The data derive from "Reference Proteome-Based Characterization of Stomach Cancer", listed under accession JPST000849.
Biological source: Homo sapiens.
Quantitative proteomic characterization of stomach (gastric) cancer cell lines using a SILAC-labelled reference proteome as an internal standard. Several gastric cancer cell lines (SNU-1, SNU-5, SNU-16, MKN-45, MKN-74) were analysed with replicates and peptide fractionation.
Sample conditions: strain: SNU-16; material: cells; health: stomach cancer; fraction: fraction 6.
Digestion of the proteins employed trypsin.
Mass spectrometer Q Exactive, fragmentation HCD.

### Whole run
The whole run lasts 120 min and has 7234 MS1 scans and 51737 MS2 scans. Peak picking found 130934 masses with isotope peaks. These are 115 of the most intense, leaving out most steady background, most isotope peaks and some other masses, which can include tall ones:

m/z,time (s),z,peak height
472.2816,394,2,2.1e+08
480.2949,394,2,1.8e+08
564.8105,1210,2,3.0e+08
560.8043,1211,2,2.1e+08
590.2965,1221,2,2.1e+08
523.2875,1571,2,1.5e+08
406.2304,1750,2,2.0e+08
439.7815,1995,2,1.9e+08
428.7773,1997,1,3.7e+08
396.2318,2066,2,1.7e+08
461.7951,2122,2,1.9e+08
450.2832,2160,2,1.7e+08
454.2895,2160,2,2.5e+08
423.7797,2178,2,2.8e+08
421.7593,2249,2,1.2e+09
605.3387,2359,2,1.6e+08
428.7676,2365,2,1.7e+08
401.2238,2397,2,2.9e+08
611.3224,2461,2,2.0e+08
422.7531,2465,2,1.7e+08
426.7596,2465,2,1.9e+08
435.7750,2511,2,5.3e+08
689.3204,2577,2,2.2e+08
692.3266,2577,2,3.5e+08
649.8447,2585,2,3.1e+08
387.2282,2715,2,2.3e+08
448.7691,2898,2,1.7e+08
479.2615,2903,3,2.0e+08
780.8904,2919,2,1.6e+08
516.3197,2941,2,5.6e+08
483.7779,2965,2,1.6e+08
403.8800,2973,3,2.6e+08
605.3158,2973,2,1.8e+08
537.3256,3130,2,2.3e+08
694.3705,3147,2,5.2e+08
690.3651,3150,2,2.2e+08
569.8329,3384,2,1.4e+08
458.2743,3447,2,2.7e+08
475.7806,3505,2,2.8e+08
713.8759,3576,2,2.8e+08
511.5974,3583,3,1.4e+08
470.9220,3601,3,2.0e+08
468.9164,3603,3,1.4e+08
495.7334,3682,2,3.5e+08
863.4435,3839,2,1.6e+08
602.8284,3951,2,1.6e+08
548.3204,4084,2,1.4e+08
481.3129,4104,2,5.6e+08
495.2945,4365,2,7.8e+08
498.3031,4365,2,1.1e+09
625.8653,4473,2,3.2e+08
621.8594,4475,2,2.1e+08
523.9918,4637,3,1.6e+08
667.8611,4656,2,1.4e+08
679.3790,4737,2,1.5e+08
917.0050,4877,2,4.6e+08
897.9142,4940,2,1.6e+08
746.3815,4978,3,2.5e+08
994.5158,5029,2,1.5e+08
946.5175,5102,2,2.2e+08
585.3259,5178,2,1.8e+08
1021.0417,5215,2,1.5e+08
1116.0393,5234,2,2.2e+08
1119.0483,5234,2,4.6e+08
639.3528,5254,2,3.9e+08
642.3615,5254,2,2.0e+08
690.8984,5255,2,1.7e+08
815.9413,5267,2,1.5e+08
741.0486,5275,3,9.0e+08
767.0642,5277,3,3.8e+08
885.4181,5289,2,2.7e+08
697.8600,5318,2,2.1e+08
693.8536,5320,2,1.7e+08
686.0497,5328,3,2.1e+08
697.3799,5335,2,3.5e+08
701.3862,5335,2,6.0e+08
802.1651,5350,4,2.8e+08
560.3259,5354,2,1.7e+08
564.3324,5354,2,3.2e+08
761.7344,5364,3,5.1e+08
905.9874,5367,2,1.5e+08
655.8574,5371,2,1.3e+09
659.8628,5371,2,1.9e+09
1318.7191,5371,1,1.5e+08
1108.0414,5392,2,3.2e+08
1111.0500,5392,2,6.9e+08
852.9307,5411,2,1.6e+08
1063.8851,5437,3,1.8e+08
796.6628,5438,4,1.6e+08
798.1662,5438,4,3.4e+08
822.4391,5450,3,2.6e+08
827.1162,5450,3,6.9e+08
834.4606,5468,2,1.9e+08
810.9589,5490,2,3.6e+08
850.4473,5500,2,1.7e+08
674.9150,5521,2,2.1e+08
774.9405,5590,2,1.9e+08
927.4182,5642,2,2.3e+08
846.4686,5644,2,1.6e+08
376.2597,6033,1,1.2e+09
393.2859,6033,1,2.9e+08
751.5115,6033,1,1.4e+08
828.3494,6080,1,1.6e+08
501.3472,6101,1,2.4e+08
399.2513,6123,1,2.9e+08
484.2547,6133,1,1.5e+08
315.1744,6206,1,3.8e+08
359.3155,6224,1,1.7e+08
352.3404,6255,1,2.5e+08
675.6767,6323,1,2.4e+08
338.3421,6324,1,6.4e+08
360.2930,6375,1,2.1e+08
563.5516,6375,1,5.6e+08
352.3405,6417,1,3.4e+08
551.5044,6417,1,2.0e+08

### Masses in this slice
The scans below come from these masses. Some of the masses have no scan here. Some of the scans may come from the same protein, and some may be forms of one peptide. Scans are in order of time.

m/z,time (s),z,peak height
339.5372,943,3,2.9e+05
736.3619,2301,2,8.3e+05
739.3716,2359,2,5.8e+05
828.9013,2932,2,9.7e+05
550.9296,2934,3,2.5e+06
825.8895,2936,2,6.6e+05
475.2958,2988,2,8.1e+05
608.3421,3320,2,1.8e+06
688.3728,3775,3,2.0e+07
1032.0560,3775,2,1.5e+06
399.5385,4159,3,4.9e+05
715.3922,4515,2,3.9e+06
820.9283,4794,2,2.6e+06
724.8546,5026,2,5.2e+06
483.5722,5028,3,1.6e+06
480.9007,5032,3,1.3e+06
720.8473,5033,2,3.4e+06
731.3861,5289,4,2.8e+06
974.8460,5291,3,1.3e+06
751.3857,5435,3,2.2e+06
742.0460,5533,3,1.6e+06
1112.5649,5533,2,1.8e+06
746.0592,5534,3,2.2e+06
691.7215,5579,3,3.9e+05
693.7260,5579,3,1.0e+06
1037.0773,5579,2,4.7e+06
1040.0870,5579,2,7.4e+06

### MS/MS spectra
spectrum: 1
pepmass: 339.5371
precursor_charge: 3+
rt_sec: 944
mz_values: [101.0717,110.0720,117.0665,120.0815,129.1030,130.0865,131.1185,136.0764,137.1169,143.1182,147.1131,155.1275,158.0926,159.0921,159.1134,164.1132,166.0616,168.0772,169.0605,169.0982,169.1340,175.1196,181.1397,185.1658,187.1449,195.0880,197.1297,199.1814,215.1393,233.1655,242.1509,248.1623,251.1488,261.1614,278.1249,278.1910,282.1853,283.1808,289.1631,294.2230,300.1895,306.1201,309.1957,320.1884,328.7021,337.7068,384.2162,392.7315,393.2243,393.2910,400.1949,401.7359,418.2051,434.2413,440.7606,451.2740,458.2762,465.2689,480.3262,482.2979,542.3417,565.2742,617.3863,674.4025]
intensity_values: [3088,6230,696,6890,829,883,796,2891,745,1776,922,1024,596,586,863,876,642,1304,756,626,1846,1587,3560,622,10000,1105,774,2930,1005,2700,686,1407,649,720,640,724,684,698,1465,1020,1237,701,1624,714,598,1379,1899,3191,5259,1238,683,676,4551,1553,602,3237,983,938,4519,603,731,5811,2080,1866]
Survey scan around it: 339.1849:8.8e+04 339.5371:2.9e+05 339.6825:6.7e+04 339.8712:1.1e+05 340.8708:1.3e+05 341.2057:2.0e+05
Hits: {"TLQGHSVIR[Label:13C(6)]": 0.99}
Fragment ions: 181.1397 [y(1)+], 294.2230 [y(2)+], 393.2910 [y(3)+], 480.3262 [y(4)+], 617.3863 [y(5)+], 309.1957 [y(5)++], 674.4025 [y(6)+], 337.7068 [y(6)++], 401.7359 [y(7)++], 458.2762 [y(8)++], 215.1393 [b(2)+], 164.1132 [y(1)-NH3+], 300.1895 [y(5)-H2O++], 328.7021 [y(6)-H2O++], 392.7315 [y(7)-H2O++], 393.2243 [y(7)-NH3++], 197.1297 [b(2)-H2O+], 187.1449 [a(2)+], 195.0880 [int GH], 242.1509 [int LQ], 101.0717 [Q immonium], 110.0720 [H immonium]

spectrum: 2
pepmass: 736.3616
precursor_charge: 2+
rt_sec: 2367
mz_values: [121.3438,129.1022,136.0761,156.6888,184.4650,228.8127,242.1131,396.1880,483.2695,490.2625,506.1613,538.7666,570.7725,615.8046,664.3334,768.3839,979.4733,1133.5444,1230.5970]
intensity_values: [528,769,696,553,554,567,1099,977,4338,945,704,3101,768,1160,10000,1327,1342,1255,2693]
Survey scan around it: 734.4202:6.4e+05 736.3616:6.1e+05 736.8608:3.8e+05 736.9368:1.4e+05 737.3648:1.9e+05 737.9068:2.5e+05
Hits: {"SGPPGPPGGPGMPPGGR": 0.90}
Fragment ions: 483.2695 [y(5)+], 768.3839 [y(8)+], 979.4733 [y(11)+], 538.7666 [y(12)++], 1133.5444 [y(13)+], 1230.5970 [y(14)+], 615.8046 [y(14)++], 664.3334 [y(15)++], 242.1131 [b(3)+], 396.1880 [b(5)+]

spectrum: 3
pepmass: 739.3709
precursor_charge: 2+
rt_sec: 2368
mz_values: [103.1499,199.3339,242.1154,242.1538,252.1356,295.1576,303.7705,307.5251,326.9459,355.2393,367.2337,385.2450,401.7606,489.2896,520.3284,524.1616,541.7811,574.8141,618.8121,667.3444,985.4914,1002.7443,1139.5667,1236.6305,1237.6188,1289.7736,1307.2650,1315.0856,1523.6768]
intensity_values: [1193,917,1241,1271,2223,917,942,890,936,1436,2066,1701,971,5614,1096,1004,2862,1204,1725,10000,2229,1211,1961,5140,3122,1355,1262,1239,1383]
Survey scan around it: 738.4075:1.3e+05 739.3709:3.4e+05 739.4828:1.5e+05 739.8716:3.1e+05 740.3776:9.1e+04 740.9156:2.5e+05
Compared with scan 2, this peptide measures about 6.02 Da heavier. The peaks in common include scan 2's b(3)+. Shifted by that mass, divided by the ion's charge: scan 2's y(5)+ to 489.2896, y(11)+ to 985.4914, y(12)++ to 541.7811, y(13)+ to 1139.5667, y(14)+ to 1236.6305.
Hits: {"SGPPGPPGGPGMPPGGR[Label:13C(6)]": 0.90}
Fragment ions: 489.2896 [y(5)+], 985.4914 [y(11)+], 541.7811 [y(12)++], 1139.5667 [y(13)+], 1236.6305 [y(14)+], 618.8121 [y(14)++], 667.3444 [y(15)++], 242.1154 [b(3)+], 252.1356 [int GPP]

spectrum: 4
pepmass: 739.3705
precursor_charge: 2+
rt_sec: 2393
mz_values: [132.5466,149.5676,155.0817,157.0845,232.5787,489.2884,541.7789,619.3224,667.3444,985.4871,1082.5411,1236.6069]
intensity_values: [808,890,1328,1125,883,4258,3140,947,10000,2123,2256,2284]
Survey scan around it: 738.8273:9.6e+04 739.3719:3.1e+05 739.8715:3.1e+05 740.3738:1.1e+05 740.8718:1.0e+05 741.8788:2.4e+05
Same precursor as scan 3 and at about the same time. Shared peaks include that scan's y(5)+, y(11)+, y(12)++, y(14)+ and y(15)++.
Hits: {"SGPPGPPGGPGMPPGGR[Label:13C(6)]": 0.90}
Fragment ions: 489.2884 [y(5)+], 985.4871 [y(11)+], 1082.5411 [y(12)+], 541.7789 [y(12)++], 1236.6069 [y(14)+], 667.3444 [y(15)++], 155.0817 [int GP]

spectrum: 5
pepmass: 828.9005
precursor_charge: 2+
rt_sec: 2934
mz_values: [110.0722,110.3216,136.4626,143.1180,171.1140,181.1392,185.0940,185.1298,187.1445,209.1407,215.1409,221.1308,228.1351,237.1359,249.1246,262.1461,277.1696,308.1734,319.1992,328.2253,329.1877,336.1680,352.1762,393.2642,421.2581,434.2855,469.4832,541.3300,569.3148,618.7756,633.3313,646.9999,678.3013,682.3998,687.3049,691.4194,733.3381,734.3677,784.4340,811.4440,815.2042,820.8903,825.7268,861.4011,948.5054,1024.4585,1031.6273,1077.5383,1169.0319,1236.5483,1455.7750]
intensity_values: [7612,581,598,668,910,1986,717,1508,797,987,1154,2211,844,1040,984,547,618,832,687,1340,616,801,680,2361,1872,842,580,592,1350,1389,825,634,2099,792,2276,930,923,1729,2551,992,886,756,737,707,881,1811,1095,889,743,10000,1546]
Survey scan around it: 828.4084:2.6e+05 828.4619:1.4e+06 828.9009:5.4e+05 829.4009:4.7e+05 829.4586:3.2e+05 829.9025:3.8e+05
Hits: {"IAVHPDYQGMGYGSR[Label:13C(6)]": 0.99}
Fragment ions: 181.1392 [y(1)+], 733.3381 [y(7)+], 861.4011 [y(8)+], 1024.4585 [y(9)+], 1236.5483 [y(11)+], 618.7756 [y(11)++], 687.3049 [y(12)++], 185.1298 [b(2)+], 421.2581 [b(4)+], 633.3313 [b(6)+], 678.3013 [y(12)-H2O++], 393.2642 [a(4)+], 143.1180 [int AV-CO], 171.1140 [int AV], 209.1407 [int VH-CO], 237.1359 [int VH], 308.1734 [int AVH], 110.0722 [H immonium]

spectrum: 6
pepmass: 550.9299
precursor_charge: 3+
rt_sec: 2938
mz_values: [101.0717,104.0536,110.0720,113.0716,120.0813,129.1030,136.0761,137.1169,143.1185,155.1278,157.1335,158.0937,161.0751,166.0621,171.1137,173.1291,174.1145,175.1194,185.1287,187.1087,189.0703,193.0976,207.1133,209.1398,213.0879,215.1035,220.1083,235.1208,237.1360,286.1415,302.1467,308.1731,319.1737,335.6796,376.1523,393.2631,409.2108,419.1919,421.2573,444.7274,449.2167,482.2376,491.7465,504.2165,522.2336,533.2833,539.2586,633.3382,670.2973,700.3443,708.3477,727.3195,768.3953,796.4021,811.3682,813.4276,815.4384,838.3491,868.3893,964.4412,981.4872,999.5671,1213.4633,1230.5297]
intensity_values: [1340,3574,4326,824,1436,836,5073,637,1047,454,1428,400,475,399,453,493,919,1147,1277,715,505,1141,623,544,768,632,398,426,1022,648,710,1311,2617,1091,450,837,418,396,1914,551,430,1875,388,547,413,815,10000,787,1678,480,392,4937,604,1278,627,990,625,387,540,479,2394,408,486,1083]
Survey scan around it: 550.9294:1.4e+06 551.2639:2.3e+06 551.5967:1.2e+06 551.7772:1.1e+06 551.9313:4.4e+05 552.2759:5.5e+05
Compared with scan 5, this peptide measures about 6.02 Da lighter. Shared peaks include that scan's b(2)+, b(4)+ and b(6)+. Moved by the same mass: scan 5's y(1)+ to 175.1194, y(7)+ to 727.3195, y(11)+ to 1230.5297.
Hits: {"IAVHPDYQGMGYGSR": 0.99}
Fragment ions: 175.1194 [y(1)+], 319.1737 [y(3)+], 482.2376 [y(4)+], 539.2586 [y(5)+], 670.2973 [y(6)+], 727.3195 [y(7)+], 1230.5297 [y(11)+], 185.1287 [b(2)+], 421.2573 [b(4)+], 633.3382 [b(6)+], 796.4021 [b(7)+], 981.4872 [b(9)+], 158.0937 [y(1)-NH3+], 302.1467 [y(3)-NH3+], 522.2336 [y(5)-NH3+], 838.3491 [y(8)-NH3+], 419.1919 [y(8)-H2O++], 157.1335 [a(2)+], 393.2631 [a(4)+], 143.1185 [int AV-CO], 161.0751 [int GM-CO], 171.1137 [int AV], 189.0703 [int GM], 209.1398 [int VH-CO], 213.0879 [int PD], 235.1208 [int HP], 237.1360 [int VH], 308.1731 [int AVH], 376.1523 [int PDY], 449.2167 [int VHPD], 101.0717 [Q immonium], 104.0536 [M immonium], 110.0720 [H immonium], 136.0761 [Y immonium]

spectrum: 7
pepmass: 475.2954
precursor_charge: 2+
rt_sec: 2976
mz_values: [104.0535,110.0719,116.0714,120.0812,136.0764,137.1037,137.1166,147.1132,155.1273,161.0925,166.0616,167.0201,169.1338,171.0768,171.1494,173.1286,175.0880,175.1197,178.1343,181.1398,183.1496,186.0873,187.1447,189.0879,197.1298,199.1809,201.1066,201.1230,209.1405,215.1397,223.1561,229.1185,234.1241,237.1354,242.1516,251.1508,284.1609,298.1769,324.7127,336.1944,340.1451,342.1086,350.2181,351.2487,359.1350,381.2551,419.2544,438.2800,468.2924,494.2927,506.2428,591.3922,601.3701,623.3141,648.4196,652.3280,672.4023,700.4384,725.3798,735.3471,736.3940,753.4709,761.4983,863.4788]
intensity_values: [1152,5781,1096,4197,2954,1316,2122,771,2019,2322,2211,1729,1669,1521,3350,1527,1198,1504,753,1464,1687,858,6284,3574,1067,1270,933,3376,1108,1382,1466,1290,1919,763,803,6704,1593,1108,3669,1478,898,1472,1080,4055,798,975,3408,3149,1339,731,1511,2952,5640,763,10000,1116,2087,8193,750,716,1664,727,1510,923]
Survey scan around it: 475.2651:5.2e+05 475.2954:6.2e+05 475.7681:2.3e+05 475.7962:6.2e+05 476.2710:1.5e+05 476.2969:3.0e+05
Hits: {"TSLPLSPVK[Label:13C(6)15N(2)]": 0.99}
Fragment ions: 155.1273 [y(1)+], 351.2487 [y(3)+], 438.2800 [y(4)+], 648.4196 [y(6)+], 324.7127 [y(6)++], 761.4983 [y(7)+], 381.2551 [y(7)++], 189.0879 [b(2)+], 137.1166 [y(1)-H2O+], 171.0768 [b(2)-H2O+], 284.1609 [b(3)-H2O+], 161.0925 [a(2)+], 298.1769 [int SLP]

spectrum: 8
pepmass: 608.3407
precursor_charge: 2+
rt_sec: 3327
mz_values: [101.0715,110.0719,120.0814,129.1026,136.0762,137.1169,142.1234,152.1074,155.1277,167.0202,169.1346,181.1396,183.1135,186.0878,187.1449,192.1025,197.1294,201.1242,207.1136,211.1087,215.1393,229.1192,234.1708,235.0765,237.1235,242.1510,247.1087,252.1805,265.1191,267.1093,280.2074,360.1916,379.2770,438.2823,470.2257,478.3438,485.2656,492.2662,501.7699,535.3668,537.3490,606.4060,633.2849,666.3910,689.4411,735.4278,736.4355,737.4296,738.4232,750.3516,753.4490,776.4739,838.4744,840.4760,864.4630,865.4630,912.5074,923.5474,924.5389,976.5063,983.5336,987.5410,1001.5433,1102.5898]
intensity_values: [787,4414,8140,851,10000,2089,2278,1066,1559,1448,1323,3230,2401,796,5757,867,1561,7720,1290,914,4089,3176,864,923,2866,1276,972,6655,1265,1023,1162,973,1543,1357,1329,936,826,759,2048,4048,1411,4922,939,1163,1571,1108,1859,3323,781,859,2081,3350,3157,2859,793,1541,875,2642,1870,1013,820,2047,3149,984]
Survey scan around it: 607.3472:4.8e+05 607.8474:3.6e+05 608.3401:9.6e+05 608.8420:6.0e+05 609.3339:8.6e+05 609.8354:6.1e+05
Hits: {"LTYTAEVSVPK[Label:13C(6)15N(2)]": 0.99}
Fragment ions: 155.1277 [y(1)+], 252.1805 [y(2)+], 438.2823 [y(4)+], 537.3490 [y(5)+], 666.3910 [y(6)+], 737.4296 [y(7)+], 838.4744 [y(8)+], 1001.5433 [y(9)+], 1102.5898 [y(10)+], 215.1393 [b(2)+], 137.1169 [y(1)-H2O+], 234.1708 [y(2)-H2O+], 983.5336 [y(9)-H2O+], 492.2662 [y(9)-H2O++], 197.1294 [b(2)-H2O+], 360.1916 [b(3)-H2O+], 187.1449 [a(2)+], 136.0762 [Y immonium]

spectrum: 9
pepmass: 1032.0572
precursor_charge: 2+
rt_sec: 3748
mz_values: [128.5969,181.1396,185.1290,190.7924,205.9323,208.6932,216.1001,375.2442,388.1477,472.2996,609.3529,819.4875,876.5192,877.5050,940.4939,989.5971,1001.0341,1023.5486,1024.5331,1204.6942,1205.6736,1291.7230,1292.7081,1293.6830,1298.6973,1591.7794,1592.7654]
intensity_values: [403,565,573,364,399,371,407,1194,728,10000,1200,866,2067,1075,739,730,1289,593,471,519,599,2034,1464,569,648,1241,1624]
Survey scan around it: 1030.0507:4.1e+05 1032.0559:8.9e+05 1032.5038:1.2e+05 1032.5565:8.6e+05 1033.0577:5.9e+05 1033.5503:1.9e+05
Hits: {"LASQGDSISSQLGPIHPPPR[Label:13C(6)]": 0.99}
Fragment ions: 181.1396 [y(1)+], 375.2442 [y(3)+], 472.2996 [y(4)+], 609.3529 [y(5)+], 819.4875 [y(7)+], 876.5192 [y(8)+], 989.5971 [y(9)+], 1204.6942 [y(11)+], 1291.7230 [y(12)+], 185.1290 [b(2)+], 1023.5486 [p-NH3++], 216.1001 [int SQ], 388.1477 [int SQGD]

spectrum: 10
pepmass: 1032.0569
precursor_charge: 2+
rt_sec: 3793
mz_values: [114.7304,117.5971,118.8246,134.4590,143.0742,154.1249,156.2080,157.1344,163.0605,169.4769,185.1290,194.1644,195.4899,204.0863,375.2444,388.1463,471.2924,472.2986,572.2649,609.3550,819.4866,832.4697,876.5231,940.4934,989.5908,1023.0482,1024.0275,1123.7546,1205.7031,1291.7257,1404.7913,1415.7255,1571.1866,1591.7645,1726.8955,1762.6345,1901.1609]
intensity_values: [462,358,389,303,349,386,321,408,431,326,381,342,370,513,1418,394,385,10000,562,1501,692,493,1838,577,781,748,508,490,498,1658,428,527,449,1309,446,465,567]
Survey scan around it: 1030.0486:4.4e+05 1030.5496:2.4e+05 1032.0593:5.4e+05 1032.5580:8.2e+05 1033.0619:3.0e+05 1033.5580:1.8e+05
The same precursor as scan 9. Shared peaks include scan 9's b(2)+, y(3)+, y(4)+, y(5)+, y(7)+, y(8)+, y(9)+ and y(12)+.
Hits: {"LASQGDSISSQLGPIHPPPR[Label:13C(6)]": 0.99}
Fragment ions: 375.2444 [y(3)+], 472.2986 [y(4)+], 609.3550 [y(5)+], 819.4866 [y(7)+], 876.5231 [y(8)+], 989.5908 [y(9)+], 1291.7257 [y(12)+], 1404.7913 [y(13)+], 185.1290 [b(2)+], 572.2649 [b(6)+], 157.1344 [a(2)+], 1023.0482 [p-H2O++], 388.1463 [int SQGD]

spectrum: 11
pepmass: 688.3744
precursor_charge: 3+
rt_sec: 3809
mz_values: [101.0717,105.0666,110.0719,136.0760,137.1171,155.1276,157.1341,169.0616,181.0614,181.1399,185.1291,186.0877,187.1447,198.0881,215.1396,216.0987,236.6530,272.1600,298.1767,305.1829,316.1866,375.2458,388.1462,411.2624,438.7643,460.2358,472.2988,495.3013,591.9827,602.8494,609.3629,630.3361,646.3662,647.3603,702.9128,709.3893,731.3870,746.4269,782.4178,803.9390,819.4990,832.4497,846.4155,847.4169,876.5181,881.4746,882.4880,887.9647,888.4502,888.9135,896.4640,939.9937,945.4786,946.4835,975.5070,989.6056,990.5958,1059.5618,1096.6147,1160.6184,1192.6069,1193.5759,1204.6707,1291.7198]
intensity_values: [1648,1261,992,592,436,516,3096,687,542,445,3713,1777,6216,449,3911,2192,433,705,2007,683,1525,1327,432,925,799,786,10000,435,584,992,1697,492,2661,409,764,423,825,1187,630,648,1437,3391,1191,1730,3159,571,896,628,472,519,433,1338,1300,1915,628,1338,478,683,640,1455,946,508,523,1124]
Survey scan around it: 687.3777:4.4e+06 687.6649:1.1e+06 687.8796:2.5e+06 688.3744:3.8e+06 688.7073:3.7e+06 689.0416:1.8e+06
Same neutral mass as scan 9, in a different charge state. Shared peaks include that scan's y(1)+, y(3)+, y(4)+, y(5)+, y(7)+, y(8)+, y(9)+ and y(12)+.
Hits: {"LASQGDSISSQLGPIHPPPR[Label:13C(6)]": 0.99}
Fragment ions: 181.1399 [y(1)+], 375.2458 [y(3)+], 472.2988 [y(4)+], 236.6530 [y(4)++], 609.3629 [y(5)+], 305.1829 [y(5)++], 819.4990 [y(7)+], 876.5181 [y(8)+], 438.7643 [y(8)++], 989.6056 [y(9)+], 495.3013 [y(9)++], 602.8494 [y(11)++], 1291.7198 [y(12)+], 646.3662 [y(12)++], 702.9128 [y(13)++], 746.4269 [y(14)++], 803.9390 [y(15)++], 832.4497 [y(16)++], 939.9937 [y(18)++], 975.5070 [y(19)++], 185.1291 [b(2)+], 272.1600 [b(3)+], 887.9647 [y(17)-NH3++], 157.1341 [a(2)+], 186.0877 [int QG], 198.0881 [int SQ-H2O], 216.0987 [int SQ], 388.1462 [int SQGD], 101.0717 [Q immonium], 110.0719 [H immonium]

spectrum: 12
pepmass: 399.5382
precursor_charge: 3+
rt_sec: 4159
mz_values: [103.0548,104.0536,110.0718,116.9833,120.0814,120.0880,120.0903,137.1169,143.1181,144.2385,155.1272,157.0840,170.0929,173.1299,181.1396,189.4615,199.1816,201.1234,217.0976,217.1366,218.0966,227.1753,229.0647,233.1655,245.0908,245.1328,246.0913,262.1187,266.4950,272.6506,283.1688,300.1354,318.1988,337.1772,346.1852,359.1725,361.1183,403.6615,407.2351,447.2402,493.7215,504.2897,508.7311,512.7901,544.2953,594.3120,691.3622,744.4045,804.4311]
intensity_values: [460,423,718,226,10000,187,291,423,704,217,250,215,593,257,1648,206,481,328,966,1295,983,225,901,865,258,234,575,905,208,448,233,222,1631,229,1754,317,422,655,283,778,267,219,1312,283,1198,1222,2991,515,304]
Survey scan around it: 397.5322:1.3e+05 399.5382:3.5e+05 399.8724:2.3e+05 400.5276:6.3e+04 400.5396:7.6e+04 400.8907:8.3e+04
Hits: {"FNMIPFEHR[Label:13C(6)]": 0.99}
Fragment ions: 181.1396 [y(1)+], 318.1988 [y(2)+], 447.2402 [y(3)+], 594.3120 [y(4)+], 691.3622 [y(5)+], 346.1852 [y(5)++], 262.1187 [b(2)+], 508.7311 [b(8)++], 337.1772 [y(5)-H2O++], 245.0908 [b(2)-NH3+], 217.1366 [int MI-CO], 218.0966 [int NM-CO], 245.1328 [int MI], 246.0913 [int NM], 359.1725 [int NMI], 104.0536 [M immonium], 110.0718 [H immonium], 120.0814 [F immonium]

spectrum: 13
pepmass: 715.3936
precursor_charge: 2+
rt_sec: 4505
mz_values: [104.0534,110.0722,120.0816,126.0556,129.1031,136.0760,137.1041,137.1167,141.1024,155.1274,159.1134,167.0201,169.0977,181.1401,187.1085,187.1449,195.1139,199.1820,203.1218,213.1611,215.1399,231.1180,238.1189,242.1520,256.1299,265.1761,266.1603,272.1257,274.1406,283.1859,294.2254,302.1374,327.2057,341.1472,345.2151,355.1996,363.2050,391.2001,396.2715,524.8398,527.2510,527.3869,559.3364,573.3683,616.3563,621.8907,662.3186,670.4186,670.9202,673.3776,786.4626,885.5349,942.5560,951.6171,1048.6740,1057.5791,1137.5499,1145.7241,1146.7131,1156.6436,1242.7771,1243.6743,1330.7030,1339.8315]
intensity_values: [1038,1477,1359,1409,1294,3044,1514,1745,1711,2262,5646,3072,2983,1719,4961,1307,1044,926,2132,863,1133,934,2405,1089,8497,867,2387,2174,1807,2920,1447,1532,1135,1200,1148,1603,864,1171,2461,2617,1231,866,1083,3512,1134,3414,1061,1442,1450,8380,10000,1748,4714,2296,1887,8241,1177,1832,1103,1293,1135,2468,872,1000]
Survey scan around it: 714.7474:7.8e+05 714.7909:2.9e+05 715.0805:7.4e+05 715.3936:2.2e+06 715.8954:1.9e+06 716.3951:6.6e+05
Hits: {"VSSVDGVLGGYIQK[Label:13C(6)15N(2)]": 0.99}
Fragment ions: 155.1274 [y(1)+], 283.1859 [y(2)+], 396.2715 [y(3)+], 559.3364 [y(4)+], 616.3563 [y(5)+], 673.3776 [y(6)+], 786.4626 [y(7)+], 885.5349 [y(8)+], 942.5560 [y(9)+], 1057.5791 [y(10)+], 1156.6436 [y(11)+], 1243.6743 [y(12)+], 1330.7030 [y(13)+], 187.1085 [b(2)+], 274.1406 [b(3)+], 137.1167 [y(1)-H2O+], 265.1761 [y(2)-H2O+], 266.1603 [y(2)-NH3+], 169.0977 [b(2)-H2O+], 256.1299 [b(3)-H2O+], 355.1996 [b(4)-H2O+], 527.2510 [b(6)-H2O+], 159.1134 [a(2)+], 213.1611 [int VL], 242.1520 [int IQ], 272.1257 [int VDG], 302.1374 [int SVD], 327.2057 [int GVLG], 391.2001 [int LGGY], 136.0760 [Y immonium]

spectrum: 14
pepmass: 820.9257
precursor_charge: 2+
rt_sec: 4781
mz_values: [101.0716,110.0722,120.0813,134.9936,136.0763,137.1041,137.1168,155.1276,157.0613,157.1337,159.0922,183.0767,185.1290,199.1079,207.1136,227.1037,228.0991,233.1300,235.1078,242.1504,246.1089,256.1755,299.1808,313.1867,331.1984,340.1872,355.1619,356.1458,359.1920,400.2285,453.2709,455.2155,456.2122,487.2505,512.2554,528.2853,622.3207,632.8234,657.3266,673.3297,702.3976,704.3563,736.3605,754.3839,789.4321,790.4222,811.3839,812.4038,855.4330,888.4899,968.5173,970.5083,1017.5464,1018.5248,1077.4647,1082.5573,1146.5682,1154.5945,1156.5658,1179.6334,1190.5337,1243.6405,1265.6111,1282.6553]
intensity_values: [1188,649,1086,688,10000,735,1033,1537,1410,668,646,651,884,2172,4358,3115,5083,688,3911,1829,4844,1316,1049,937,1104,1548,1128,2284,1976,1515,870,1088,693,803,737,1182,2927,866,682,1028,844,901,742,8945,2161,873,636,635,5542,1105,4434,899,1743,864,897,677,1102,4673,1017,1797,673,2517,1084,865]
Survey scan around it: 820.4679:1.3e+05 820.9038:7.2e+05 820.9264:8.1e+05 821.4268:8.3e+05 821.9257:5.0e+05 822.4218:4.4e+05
Hits: {"SSALQWLTPEQTSGK[Label:13C(6)15N(2)]": 0.99}
Fragment ions: 155.1276 [y(1)+], 299.1808 [y(3)+], 400.2285 [y(4)+], 528.2853 [y(5)+], 657.3266 [y(6)+], 754.3839 [y(7)+], 855.4330 [y(8)+], 968.5173 [y(9)+], 1154.5945 [y(10)+], 1282.6553 [y(11)+], 246.1089 [b(3)+], 359.1920 [b(4)+], 487.2505 [b(5)+], 673.3297 [b(6)+], 137.1168 [y(1)-H2O+], 1265.6111 [y(11)-NH3+], 632.8234 [y(11)-H2O++], 157.0613 [b(2)-H2O+], 228.0991 [b(3)-H2O+], 331.1984 [a(4)+], 812.4038 [p-NH3++], 157.1337 [int AL-CO], 185.1290 [int AL], 199.1079 [int TP], 227.1037 [int PE], 242.1504 [int LQ], 313.1867 [int ALQ], 355.1619 [int PEQ], 456.2122 [int TPEQ], 101.0716 [Q immonium], 159.0922 [W immonium]

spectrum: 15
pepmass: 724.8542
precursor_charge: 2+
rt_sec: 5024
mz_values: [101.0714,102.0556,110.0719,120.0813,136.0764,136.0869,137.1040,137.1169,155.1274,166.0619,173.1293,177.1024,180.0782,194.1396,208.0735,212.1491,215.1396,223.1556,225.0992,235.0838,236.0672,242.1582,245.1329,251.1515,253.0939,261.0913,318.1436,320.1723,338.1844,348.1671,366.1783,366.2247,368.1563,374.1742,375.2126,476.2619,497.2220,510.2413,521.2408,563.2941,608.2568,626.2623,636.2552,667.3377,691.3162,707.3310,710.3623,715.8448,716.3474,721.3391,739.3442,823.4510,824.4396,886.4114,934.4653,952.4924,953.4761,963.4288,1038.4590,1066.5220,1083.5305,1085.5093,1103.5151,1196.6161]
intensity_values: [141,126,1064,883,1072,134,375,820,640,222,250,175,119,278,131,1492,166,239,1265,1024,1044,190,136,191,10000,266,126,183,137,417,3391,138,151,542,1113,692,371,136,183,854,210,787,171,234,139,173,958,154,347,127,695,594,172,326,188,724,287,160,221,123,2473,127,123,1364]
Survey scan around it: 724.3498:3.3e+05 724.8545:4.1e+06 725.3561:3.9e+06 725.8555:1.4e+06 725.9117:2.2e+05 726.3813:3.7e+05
Hits: {"DHIMEIFSTYGK[Label:13C(6)15N(2)]": 0.99}
Fragment ions: 155.1274 [y(1)+], 212.1491 [y(2)+], 375.2126 [y(3)+], 476.2619 [y(4)+], 563.2941 [y(5)+], 710.3623 [y(6)+], 823.4510 [y(7)+], 952.4924 [y(8)+], 1083.5305 [y(9)+], 1196.6161 [y(10)+], 667.3377 [y(11)++], 253.0939 [b(2)+], 366.1783 [b(3)+], 497.2220 [b(4)+], 626.2623 [b(5)+], 739.3442 [b(6)+], 886.4114 [b(7)+], 137.1169 [y(1)-H2O+], 194.1396 [y(2)-H2O+], 235.0838 [b(2)-H2O+], 348.1671 [b(3)-H2O+], 608.2568 [b(5)-H2O+], 721.3391 [b(6)-H2O+], 225.0992 [a(2)+], 338.1844 [a(3)+], 715.8448 [p-H2O++], 716.3474 [p-NH3++], 223.1556 [int HI-CO], 245.1329 [int IM], 251.1515 [int HI], 261.0913 [int ME], 374.1742 [int IME], 521.2408 [int MEIF], 102.0556 [E immonium], 110.0719 [H immonium], 120.0813 [F immonium], 136.0764 [Y immonium]

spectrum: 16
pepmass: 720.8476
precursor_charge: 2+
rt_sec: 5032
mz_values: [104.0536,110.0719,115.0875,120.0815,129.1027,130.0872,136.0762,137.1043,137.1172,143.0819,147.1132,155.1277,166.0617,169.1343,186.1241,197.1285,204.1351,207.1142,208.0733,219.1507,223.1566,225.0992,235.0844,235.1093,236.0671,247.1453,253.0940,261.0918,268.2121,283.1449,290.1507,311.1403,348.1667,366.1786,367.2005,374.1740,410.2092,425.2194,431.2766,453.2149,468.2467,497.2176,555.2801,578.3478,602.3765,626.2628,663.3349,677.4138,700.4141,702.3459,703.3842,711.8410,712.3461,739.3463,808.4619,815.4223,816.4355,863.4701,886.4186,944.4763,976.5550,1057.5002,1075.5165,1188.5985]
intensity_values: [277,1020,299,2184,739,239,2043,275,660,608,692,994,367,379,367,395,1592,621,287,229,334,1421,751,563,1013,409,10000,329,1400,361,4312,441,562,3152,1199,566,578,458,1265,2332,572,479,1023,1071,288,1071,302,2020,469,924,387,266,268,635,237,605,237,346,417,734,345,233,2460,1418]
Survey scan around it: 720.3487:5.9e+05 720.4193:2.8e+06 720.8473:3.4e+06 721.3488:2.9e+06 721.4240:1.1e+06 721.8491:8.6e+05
Against scan 15, this peptide measures about 8.01 Da lighter. Shared peaks include that scan's b(2)+, b(3)+, b(4)+, b(5)+, b(6)+ and b(7)+. Moved by the same mass: that scan's y(1)+ to 147.1132, y(2)+ to 204.1351, y(3)+ to 367.2005, y(4)+ to 468.2467, y(5)+ to 555.2801.
Hits: {"DHIMEIFSTYGK": 0.99}
Fragment ions: 147.1132 [y(1)+], 204.1351 [y(2)+], 367.2005 [y(3)+], 468.2467 [y(4)+], 555.2801 [y(5)+], 702.3459 [y(6)+], 944.4763 [y(8)+], 1075.5165 [y(9)+], 1188.5985 [y(10)+], 663.3349 [y(11)++], 253.0940 [b(2)+], 366.1786 [b(3)+], 497.2176 [b(4)+], 626.2628 [b(5)+], 739.3463 [b(6)+], 886.4186 [b(7)+], 129.1027 [y(1)-H2O+], 130.0872 [y(1)-NH3+], 186.1241 [y(2)-H2O+], 1057.5002 [y(9)-H2O+], 235.0844 [b(2)-H2O+], 348.1667 [b(3)-H2O+], 225.0992 [a(2)+], 711.8410 [p-H2O++], 207.1142 [int FS-CO], 235.1093 [int FS], 261.0918 [int ME], 374.1740 [int IME], 104.0536 [M immonium], 110.0719 [H immonium], 120.0815 [F immonium], 136.0762 [Y immonium], 712.3461 [p-H2O++ isotope]

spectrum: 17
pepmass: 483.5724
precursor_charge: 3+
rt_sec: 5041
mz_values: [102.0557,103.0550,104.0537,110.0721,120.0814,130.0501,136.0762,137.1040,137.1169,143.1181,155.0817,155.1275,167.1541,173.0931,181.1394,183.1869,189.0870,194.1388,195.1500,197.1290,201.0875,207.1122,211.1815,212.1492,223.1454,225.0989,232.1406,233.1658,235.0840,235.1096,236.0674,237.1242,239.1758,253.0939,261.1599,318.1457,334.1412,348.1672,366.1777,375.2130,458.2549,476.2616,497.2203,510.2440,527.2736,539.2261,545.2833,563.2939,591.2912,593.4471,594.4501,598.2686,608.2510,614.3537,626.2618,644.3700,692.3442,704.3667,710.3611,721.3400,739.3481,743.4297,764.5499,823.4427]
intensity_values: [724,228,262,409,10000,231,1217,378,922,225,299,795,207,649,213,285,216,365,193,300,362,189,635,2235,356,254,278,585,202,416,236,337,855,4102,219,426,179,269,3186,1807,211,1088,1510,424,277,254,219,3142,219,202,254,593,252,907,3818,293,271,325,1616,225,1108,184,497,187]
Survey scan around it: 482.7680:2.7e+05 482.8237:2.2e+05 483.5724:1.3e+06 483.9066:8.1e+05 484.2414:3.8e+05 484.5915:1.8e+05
The same neutral mass as scan 15, in a different charge state and at about the same time. Recurring here: that scan's b(6)+, y(1)+, y(2)+, y(3)+, y(4)+, y(5)+, y(6)+ and y(7)+.
Hits: {"DHIMEIFSTYGK[Label:13C(6)15N(2)]": 0.99}
Fragment ions: 155.1275 [y(1)+], 212.1492 [y(2)+], 375.2130 [y(3)+], 476.2616 [y(4)+], 563.2939 [y(5)+], 710.3611 [y(6)+], 823.4427 [y(7)+], 253.0939 [b(2)+], 366.1777 [b(3)+], 497.2203 [b(4)+], 626.2618 [b(5)+], 739.3481 [b(6)+], 137.1169 [y(1)-H2O+], 194.1388 [y(2)-H2O+], 458.2549 [y(4)-H2O+], 545.2833 [y(5)-H2O+], 235.0840 [b(2)-H2O+], 348.1672 [b(3)-H2O+], 608.2510 [b(5)-H2O+], 721.3400 [b(6)-H2O+], 225.0989 [a(2)+], 598.2686 [a(5)+], 189.0870 [int ST], 207.1122 [int FS-CO], 233.1658 [int IF-CO], 235.1096 [int FS], 261.1599 [int IF], 102.0557 [E immonium], 104.0537 [M immonium], 110.0721 [H immonium], 120.0814 [F immonium], 136.0762 [Y immonium]

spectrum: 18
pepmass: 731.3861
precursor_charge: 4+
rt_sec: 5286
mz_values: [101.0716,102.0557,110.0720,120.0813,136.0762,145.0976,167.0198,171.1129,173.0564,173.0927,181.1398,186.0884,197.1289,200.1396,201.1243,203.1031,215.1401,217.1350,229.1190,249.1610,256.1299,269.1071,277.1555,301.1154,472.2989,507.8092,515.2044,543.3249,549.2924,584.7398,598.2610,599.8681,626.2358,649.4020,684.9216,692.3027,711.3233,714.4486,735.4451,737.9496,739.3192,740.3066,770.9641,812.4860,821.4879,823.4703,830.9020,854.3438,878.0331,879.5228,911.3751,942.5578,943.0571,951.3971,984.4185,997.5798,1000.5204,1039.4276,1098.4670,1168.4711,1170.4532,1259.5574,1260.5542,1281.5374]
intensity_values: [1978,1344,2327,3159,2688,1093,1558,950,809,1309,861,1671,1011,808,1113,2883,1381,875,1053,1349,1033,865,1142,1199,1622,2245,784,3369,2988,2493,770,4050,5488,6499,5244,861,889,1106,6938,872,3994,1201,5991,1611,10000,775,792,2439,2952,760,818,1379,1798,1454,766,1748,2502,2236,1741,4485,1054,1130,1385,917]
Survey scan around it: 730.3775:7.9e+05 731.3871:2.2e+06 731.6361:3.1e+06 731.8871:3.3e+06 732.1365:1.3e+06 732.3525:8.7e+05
Hits: {"HMDGGQIDGQEITATAVLAPWPR[Label:13C(6)]PPPR[Label:13C(6)]": 0.99}
Fragment ions: 181.1398 [y(1)+], 472.2989 [y(4)+], 507.8092 [y(8)++], 543.3249 [y(9)++], 599.8681 [y(10)++], 649.4020 [y(11)++], 684.9216 [y(12)++], 735.4451 [y(13)++], 770.9641 [y(14)++], 821.4879 [y(15)++], 878.0331 [y(16)++], 942.5578 [y(17)++], 269.1071 [b(2)+], 626.2358 [b(6)+], 739.3192 [b(7)+], 854.3438 [b(8)+], 911.3751 [b(9)+], 1039.4276 [b(10)+], 1168.4711 [b(11)+], 584.7398 [b(11)++], 714.4486 [y(6)-NH3+], 997.5798 [y(8)-NH3+], 812.4860 [y(15)-H2O++], 711.3233 [a(7)+], 145.0976 [int TA-CO], 171.1129 [int AV], 173.0564 [int DG], 173.0927 [int TA], 186.0884 [int GQ], 197.1289 [int IT-H2O], 201.1243 [int ID-CO], 215.1401 [int IT], 229.1190 [int ID], 301.1154 [int DGQ], 101.0716 [Q immonium], 102.0557 [E immonium], 110.0720 [H immonium], 943.0571 [y(17)++ isotope]

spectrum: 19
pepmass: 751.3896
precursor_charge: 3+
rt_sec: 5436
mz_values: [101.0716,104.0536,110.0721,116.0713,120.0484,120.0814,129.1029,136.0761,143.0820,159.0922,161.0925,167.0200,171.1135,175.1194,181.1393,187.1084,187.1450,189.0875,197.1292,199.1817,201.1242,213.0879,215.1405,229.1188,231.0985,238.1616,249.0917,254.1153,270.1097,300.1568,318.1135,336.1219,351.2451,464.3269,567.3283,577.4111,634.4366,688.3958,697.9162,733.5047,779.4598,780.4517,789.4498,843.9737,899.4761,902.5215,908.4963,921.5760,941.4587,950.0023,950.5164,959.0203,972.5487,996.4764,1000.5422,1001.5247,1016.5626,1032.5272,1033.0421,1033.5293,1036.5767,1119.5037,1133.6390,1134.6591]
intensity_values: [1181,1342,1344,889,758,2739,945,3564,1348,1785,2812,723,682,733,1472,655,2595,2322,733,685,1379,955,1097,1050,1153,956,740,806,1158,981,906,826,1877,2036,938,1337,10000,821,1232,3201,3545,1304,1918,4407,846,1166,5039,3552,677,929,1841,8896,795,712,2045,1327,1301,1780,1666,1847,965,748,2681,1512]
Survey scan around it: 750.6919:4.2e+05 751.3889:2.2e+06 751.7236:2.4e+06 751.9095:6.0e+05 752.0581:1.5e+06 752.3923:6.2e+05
Hits: {"TSM[Oxidation]TEEYR[Label:13C(6)]VPDGMVGLIIGR[Label:13C(6)]": 0.99}
Fragment ions: 181.1393 [y(1)+], 238.1616 [y(2)+], 351.2451 [y(3)+], 464.3269 [y(4)+], 577.4111 [y(5)+], 634.4366 [y(6)+], 733.5047 [y(7)+], 921.5760 [y(9)+], 1036.5767 [y(10)+], 1133.6390 [y(11)+], 567.3283 [y(11)++], 697.9162 [y(13)++], 779.4598 [y(14)++], 843.9737 [y(15)++], 908.4963 [y(16)++], 959.0203 [y(17)++], 1032.5272 [y(18)++], 189.0875 [b(2)+], 336.1219 [b(3)+], 1119.5037 [b(9)+], 899.4761 [y(16)-H2O++], 950.0023 [y(17)-H2O++], 950.5164 [y(17)-NH3++], 1000.5422 [y(18)-CH4SO++], 318.1135 [b(3)-H2O+], 161.0925 [a(2)+], 171.1135 [int GL], 197.1292 [int VP], 213.0879 [int PD], 231.0985 [int TE], 249.0917 [int M[Oxidation]T], 270.1097 [int PDG], 104.0536 [M immonium], 136.0761 [Y immonium]

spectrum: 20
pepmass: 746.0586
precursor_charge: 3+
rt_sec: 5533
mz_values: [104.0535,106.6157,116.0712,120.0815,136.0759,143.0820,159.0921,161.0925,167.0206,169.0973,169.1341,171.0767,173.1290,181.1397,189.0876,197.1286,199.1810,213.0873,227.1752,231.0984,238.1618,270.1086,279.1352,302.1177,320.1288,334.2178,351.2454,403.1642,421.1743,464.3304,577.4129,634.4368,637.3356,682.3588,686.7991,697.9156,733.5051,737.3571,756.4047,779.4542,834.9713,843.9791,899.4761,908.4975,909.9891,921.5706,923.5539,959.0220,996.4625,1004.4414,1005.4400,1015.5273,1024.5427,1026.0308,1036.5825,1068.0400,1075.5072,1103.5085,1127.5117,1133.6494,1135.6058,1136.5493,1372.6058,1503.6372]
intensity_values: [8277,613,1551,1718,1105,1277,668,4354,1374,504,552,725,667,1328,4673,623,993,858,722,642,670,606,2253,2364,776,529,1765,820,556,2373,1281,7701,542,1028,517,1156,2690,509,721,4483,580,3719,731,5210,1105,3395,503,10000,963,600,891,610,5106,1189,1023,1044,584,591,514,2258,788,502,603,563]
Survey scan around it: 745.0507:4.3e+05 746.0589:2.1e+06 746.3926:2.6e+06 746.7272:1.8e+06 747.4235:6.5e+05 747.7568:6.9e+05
Compared with scan 19, this peptide measures about 15.99 Da lighter. Shared peaks include that scan's y(9)+, y(10)+, y(11)+, y(13)++, y(14)++, y(15)++, y(16)++ and y(17)++. Shifted by that mass, divided by the ion's charge: scan 19's b(3)+ to 320.1288, b(9)+ to 1103.5085, y(18)++ to 1024.5427.
Hits: {"TSMTEEYR[Label:13C(6)]VPDGMVGLIIGR[Label:13C(6)]": 0.99}
Fragment ions: 181.1397 [y(1)+], 238.1618 [y(2)+], 351.2454 [y(3)+], 464.3304 [y(4)+], 577.4129 [y(5)+], 634.4368 [y(6)+], 733.5051 [y(7)+], 921.5706 [y(9)+], 1036.5825 [y(10)+], 1133.6494 [y(11)+], 697.9156 [y(13)++], 779.4542 [y(14)++], 843.9791 [y(15)++], 908.4975 [y(16)++], 959.0220 [y(17)++], 1024.5427 [y(18)++], 189.0876 [b(2)+], 320.1288 [b(3)+], 421.1743 [b(4)+], 1004.4414 [b(8)+], 1103.5085 [b(9)+], 1372.6058 [b(12)+], 334.2178 [y(3)-NH3+], 834.9713 [y(15)-H2O++], 1015.5273 [y(18)-H2O++], 171.0767 [b(2)-H2O+], 302.1177 [b(3)-H2O+], 403.1642 [b(4)-H2O+], 161.0925 [a(2)+], 169.1341 [int VP-CO], 197.1286 [int VP], 199.1810 [int LI-CO], 213.0873 [int PD], 227.1752 [int LI], 231.0984 [int TE], 270.1086 [int PDG], 104.0535 [M immonium], 136.0759 [Y immonium]

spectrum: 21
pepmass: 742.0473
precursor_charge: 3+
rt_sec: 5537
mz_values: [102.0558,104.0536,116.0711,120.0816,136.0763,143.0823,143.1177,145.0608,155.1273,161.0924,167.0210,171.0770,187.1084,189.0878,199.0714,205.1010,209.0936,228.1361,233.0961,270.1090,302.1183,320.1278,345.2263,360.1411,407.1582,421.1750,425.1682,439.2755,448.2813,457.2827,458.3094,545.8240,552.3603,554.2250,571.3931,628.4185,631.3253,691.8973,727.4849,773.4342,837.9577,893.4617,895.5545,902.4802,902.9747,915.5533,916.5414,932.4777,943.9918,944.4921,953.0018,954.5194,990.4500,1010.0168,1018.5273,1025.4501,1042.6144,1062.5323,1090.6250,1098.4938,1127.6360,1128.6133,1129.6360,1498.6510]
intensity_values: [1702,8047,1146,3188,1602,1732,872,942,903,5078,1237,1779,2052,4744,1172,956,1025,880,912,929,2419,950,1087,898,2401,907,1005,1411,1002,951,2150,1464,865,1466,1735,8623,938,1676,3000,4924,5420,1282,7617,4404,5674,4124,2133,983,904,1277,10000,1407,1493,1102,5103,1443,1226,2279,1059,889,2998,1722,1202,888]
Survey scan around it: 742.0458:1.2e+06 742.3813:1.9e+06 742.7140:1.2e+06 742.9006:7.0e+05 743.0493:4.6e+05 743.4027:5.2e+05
Against scan 20, the neutral mass is about 12.03 Da lighter. The peaks in common include that scan's b(2)+, b(3)+ and b(4)+. Shifted by that mass, divided by the ion's charge: scan 20's y(13)++ to 691.8973, y(14)++ to 773.4342, y(15)++ to 837.9577, y(16)++ to 902.4802, y(17)++ to 953.0018.
Hits: {"TSMTEEYRVPDGMVGLIIGR": 0.99}
Fragment ions: 345.2263 [y(3)+], 458.3094 [y(4)+], 571.3931 [y(5)+], 628.4185 [y(6)+], 727.4849 [y(7)+], 915.5533 [y(9)+], 1127.6360 [y(11)+], 691.8973 [y(13)++], 773.4342 [y(14)++], 837.9577 [y(15)++], 902.4802 [y(16)++], 953.0018 [y(17)++], 1018.5273 [y(18)++], 189.0878 [b(2)+], 320.1278 [b(3)+], 421.1750 [b(4)+], 893.4617 [y(16)-H2O++], 943.9918 [y(17)-H2O++], 944.4921 [y(17)-NH3++], 1010.0168 [y(18)-NH3++], 171.0770 [b(2)-H2O+], 302.1183 [b(3)-H2O+], 161.0924 [a(2)+], 205.1010 [int MT-CO], 233.0961 [int MT], 270.1090 [int PDG], 360.1411 [int TEE], 102.0558 [E immonium], 104.0536 [M immonium], 136.0763 [Y immonium], 902.9747 [y(16)++ isotope]

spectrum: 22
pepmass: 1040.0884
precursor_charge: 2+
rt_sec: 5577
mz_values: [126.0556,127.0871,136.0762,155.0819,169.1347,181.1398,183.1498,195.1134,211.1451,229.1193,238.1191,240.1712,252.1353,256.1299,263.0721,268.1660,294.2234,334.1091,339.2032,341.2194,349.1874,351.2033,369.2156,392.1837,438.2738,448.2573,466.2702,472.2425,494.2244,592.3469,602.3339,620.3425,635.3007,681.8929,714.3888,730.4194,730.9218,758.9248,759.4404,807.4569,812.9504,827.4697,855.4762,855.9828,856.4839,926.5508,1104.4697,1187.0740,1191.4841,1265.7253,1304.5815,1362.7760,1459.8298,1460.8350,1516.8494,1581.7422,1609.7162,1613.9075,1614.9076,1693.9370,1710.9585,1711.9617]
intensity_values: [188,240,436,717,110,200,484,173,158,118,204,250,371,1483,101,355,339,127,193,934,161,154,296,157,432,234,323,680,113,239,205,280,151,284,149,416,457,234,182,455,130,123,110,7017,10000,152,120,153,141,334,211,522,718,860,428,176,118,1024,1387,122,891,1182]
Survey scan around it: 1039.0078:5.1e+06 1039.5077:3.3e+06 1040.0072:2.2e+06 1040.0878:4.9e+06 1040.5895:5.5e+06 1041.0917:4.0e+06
Hits: {"TGPLPPGPPPEIVIYQELR[Label:13C(6)]": 0.99}
Fragment ions: 181.1398 [y(1)+], 294.2234 [y(2)+], 714.3888 [y(5)+], 827.4697 [y(6)+], 926.5508 [y(7)+], 1265.7253 [y(10)+], 1362.7760 [y(11)+], 681.8929 [y(11)++], 1459.8298 [y(12)+], 730.4194 [y(12)++], 1516.8494 [y(13)+], 758.9248 [y(13)++], 1613.9075 [y(14)+], 807.4569 [y(14)++], 1710.9585 [y(15)+], 855.9828 [y(15)++], 256.1299 [b(3)+], 369.2156 [b(4)+], 466.2702 [b(5)+], 620.3425 [b(7)+], 1693.9370 [y(15)-NH3+], 238.1191 [b(3)-H2O+], 351.2033 [b(4)-H2O+], 448.2573 [b(5)-H2O+], 602.3339 [b(7)-H2O+], 341.2194 [a(4)+], 438.2738 [a(5)+], 592.3469 [a(7)+], 127.0871 [int GP-CO], 155.0819 [int GP], 183.1498 [int PL-CO], 195.1134 [int PP], 211.1451 [int PL], 252.1353 [int PPG], 268.1660 [int GPL], 349.1874 [int PPGP], 136.0762 [Y immonium], 730.9218 [y(12)++ isotope], 856.4839 [y(15)++ isotope], 1460.8350 [y(12)+ isotope], 1614.9076 [y(14)+ isotope], 1711.9617 [y(15)+ isotope]

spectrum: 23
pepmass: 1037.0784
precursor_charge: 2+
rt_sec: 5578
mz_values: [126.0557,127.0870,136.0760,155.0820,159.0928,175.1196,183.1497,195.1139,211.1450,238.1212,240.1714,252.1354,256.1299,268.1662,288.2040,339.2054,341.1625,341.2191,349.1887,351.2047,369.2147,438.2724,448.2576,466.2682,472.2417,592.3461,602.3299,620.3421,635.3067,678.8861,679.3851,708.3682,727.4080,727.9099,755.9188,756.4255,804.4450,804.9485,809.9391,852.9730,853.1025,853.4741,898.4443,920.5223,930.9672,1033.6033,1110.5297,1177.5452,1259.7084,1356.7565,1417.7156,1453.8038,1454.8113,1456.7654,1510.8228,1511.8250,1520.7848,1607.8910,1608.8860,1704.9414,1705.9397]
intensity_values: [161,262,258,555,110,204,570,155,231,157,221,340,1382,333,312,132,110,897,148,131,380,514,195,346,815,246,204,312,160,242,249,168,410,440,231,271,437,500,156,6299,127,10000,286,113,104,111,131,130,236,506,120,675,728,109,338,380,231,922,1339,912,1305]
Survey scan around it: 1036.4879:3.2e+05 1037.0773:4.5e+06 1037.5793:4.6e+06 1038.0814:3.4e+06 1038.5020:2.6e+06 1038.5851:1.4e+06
Against scan 22, the neutral mass is about 6.02 Da lighter. Shared peaks include that scan's b(3)+, b(4)+, b(5)+ and b(7)+. Moved by the same mass: that scan's y(1)+ to 175.1196, y(2)+ to 288.2040, y(5)+ to 708.3682, y(7)+ to 920.5223, y(10)+ to 1259.7084.
Hits: {"TGPLPPGPPPEIVIYQELR": 0.99}
Fragment ions: 175.1196 [y(1)+], 288.2040 [y(2)+], 708.3682 [y(5)+], 920.5223 [y(7)+], 1033.6033 [y(8)+], 1259.7084 [y(10)+], 1356.7565 [y(11)+], 678.8861 [y(11)++], 1453.8038 [y(12)+], 727.4080 [y(12)++], 1510.8228 [y(13)+], 755.9188 [y(13)++], 1607.8910 [y(14)+], 804.4450 [y(14)++], 1704.9414 [y(15)+], 852.9730 [y(15)++], 256.1299 [b(3)+], 369.2147 [b(4)+], 466.2682 [b(5)+], 620.3421 [b(7)+], 238.1212 [b(3)-H2O+], 351.2047 [b(4)-H2O+], 448.2576 [b(5)-H2O+], 602.3299 [b(7)-H2O+], 341.2191 [a(4)+], 438.2724 [a(5)+], 592.3461 [a(7)+], 127.0870 [int GP-CO], 155.0820 [int GP], 183.1497 [int PL-CO], 195.1139 [int PP], 211.1450 [int PL], 252.1354 [int PPG], 268.1662 [int GPL], 349.1887 [int PPGP], 136.0760 [Y immonium], 679.3851 [y(11)++ isotope], 727.9099 [y(12)++ isotope], 756.4255 [y(13)++ isotope], 804.9485 [y(14)++ isotope], 853.4741 [y(15)++ isotope], 1454.8113 [y(12)+ isotope], 1511.8250 [y(13)+ isotope], 1608.8860 [y(14)+ isotope], 1705.9397 [y(15)+ isotope]

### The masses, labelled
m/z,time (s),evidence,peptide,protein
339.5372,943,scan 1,TLQGHSVIR[Label:13C(6)],GATAD2B
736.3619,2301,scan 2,SGPPGPPGGPGMPPGGR,KHSRP
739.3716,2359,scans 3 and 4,SGPPGPPGGPGMPPGGR[Label:13C(6)],KHSRP
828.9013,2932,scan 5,IAVHPDYQGMGYGSR[Label:13C(6)],NAT10
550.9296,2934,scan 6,IAVHPDYQGMGYGSR,NAT10
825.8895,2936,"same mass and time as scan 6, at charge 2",IAVHPDYQGMGYGSR,NAT10
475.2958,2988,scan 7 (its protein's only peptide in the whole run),TSLPLSPVK[Label:13C(6)15N(2)],ANKLE2 (rests on one peptide)
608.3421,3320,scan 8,LTYTAEVSVPK[Label:13C(6)15N(2)],LTA4H
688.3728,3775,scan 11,LASQGDSISSQLGPIHPPPR[Label:13C(6)],KHSRP
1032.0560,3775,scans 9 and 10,LASQGDSISSQLGPIHPPPR[Label:13C(6)],KHSRP
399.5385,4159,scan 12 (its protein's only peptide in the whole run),FNMIPFEHR[Label:13C(6)],ARHGAP10 (rests on one peptide)
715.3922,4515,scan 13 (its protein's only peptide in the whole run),VSSVDGVLGGYIQK[Label:13C(6)15N(2)],RB1 (rests on one peptide)
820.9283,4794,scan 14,SSALQWLTPEQTSGK[Label:13C(6)15N(2)],LTA4H
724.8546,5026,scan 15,DHIMEIFSTYGK[Label:13C(6)15N(2)],RNPS1
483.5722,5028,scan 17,DHIMEIFSTYGK[Label:13C(6)15N(2)],RNPS1
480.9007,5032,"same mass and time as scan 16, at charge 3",DHIMEIFSTYGK,RNPS1
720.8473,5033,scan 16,DHIMEIFSTYGK,RNPS1
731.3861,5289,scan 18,HMDGGQIDGQEITATAVLAPWPR[Label:13C(6)]PPPR[Label:13C(6)],RNPS1
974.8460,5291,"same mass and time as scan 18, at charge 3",HMDGGQIDGQEITATAVLAPWPR[Label:13C(6)]PPPR[Label:13C(6)],RNPS1
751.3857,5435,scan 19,TSM[Oxidation]TEEYR[Label:13C(6)]VPDGMVGLIIGR[Label:13C(6)],KHSRP
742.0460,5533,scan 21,TSMTEEYRVPDGMVGLIIGR,KHSRP
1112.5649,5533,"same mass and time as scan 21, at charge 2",TSMTEEYRVPDGMVGLIIGR,KHSRP
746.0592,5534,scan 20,TSMTEEYR[Label:13C(6)]VPDGMVGLIIGR[Label:13C(6)],KHSRP
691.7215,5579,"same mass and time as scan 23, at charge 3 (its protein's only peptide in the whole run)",TGPLPPGPPPEIVIYQELR,PTGR1 (rests on one peptide)
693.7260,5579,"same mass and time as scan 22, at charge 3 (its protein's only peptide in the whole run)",TGPLPPGPPPEIVIYQELR[Label:13C(6)],PTGR1 (rests on one peptide)
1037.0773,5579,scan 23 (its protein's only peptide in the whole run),TGPLPPGPPPEIVIYQELR,PTGR1 (rests on one peptide)
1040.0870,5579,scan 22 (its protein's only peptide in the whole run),TGPLPPGPPPEIVIYQELR[Label:13C(6)],PTGR1 (rests on one peptide)

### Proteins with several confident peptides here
- Scans 2, 3, 4, 9, 10, 11, 19, 20 and 21: 3 peptides of Far upstream element-binding protein 2 (KHSRP, Q92945). These scans cover residues 123-162 and 395-411 of its 711 residues.
- Scans 8 and 14: 2 peptides of Leukotriene A-4 hydrolase (LTA4H, P09960). These scans cover residues 113-127 and 155-165 of its 611 residues.
- Scans 15, 16, 17 and 18: 2 peptides of RNA-binding protein with serine-rich domain 1 (RNPS1, Q15287). These scans cover residues 175-186 and 222-248 of its 305 residues.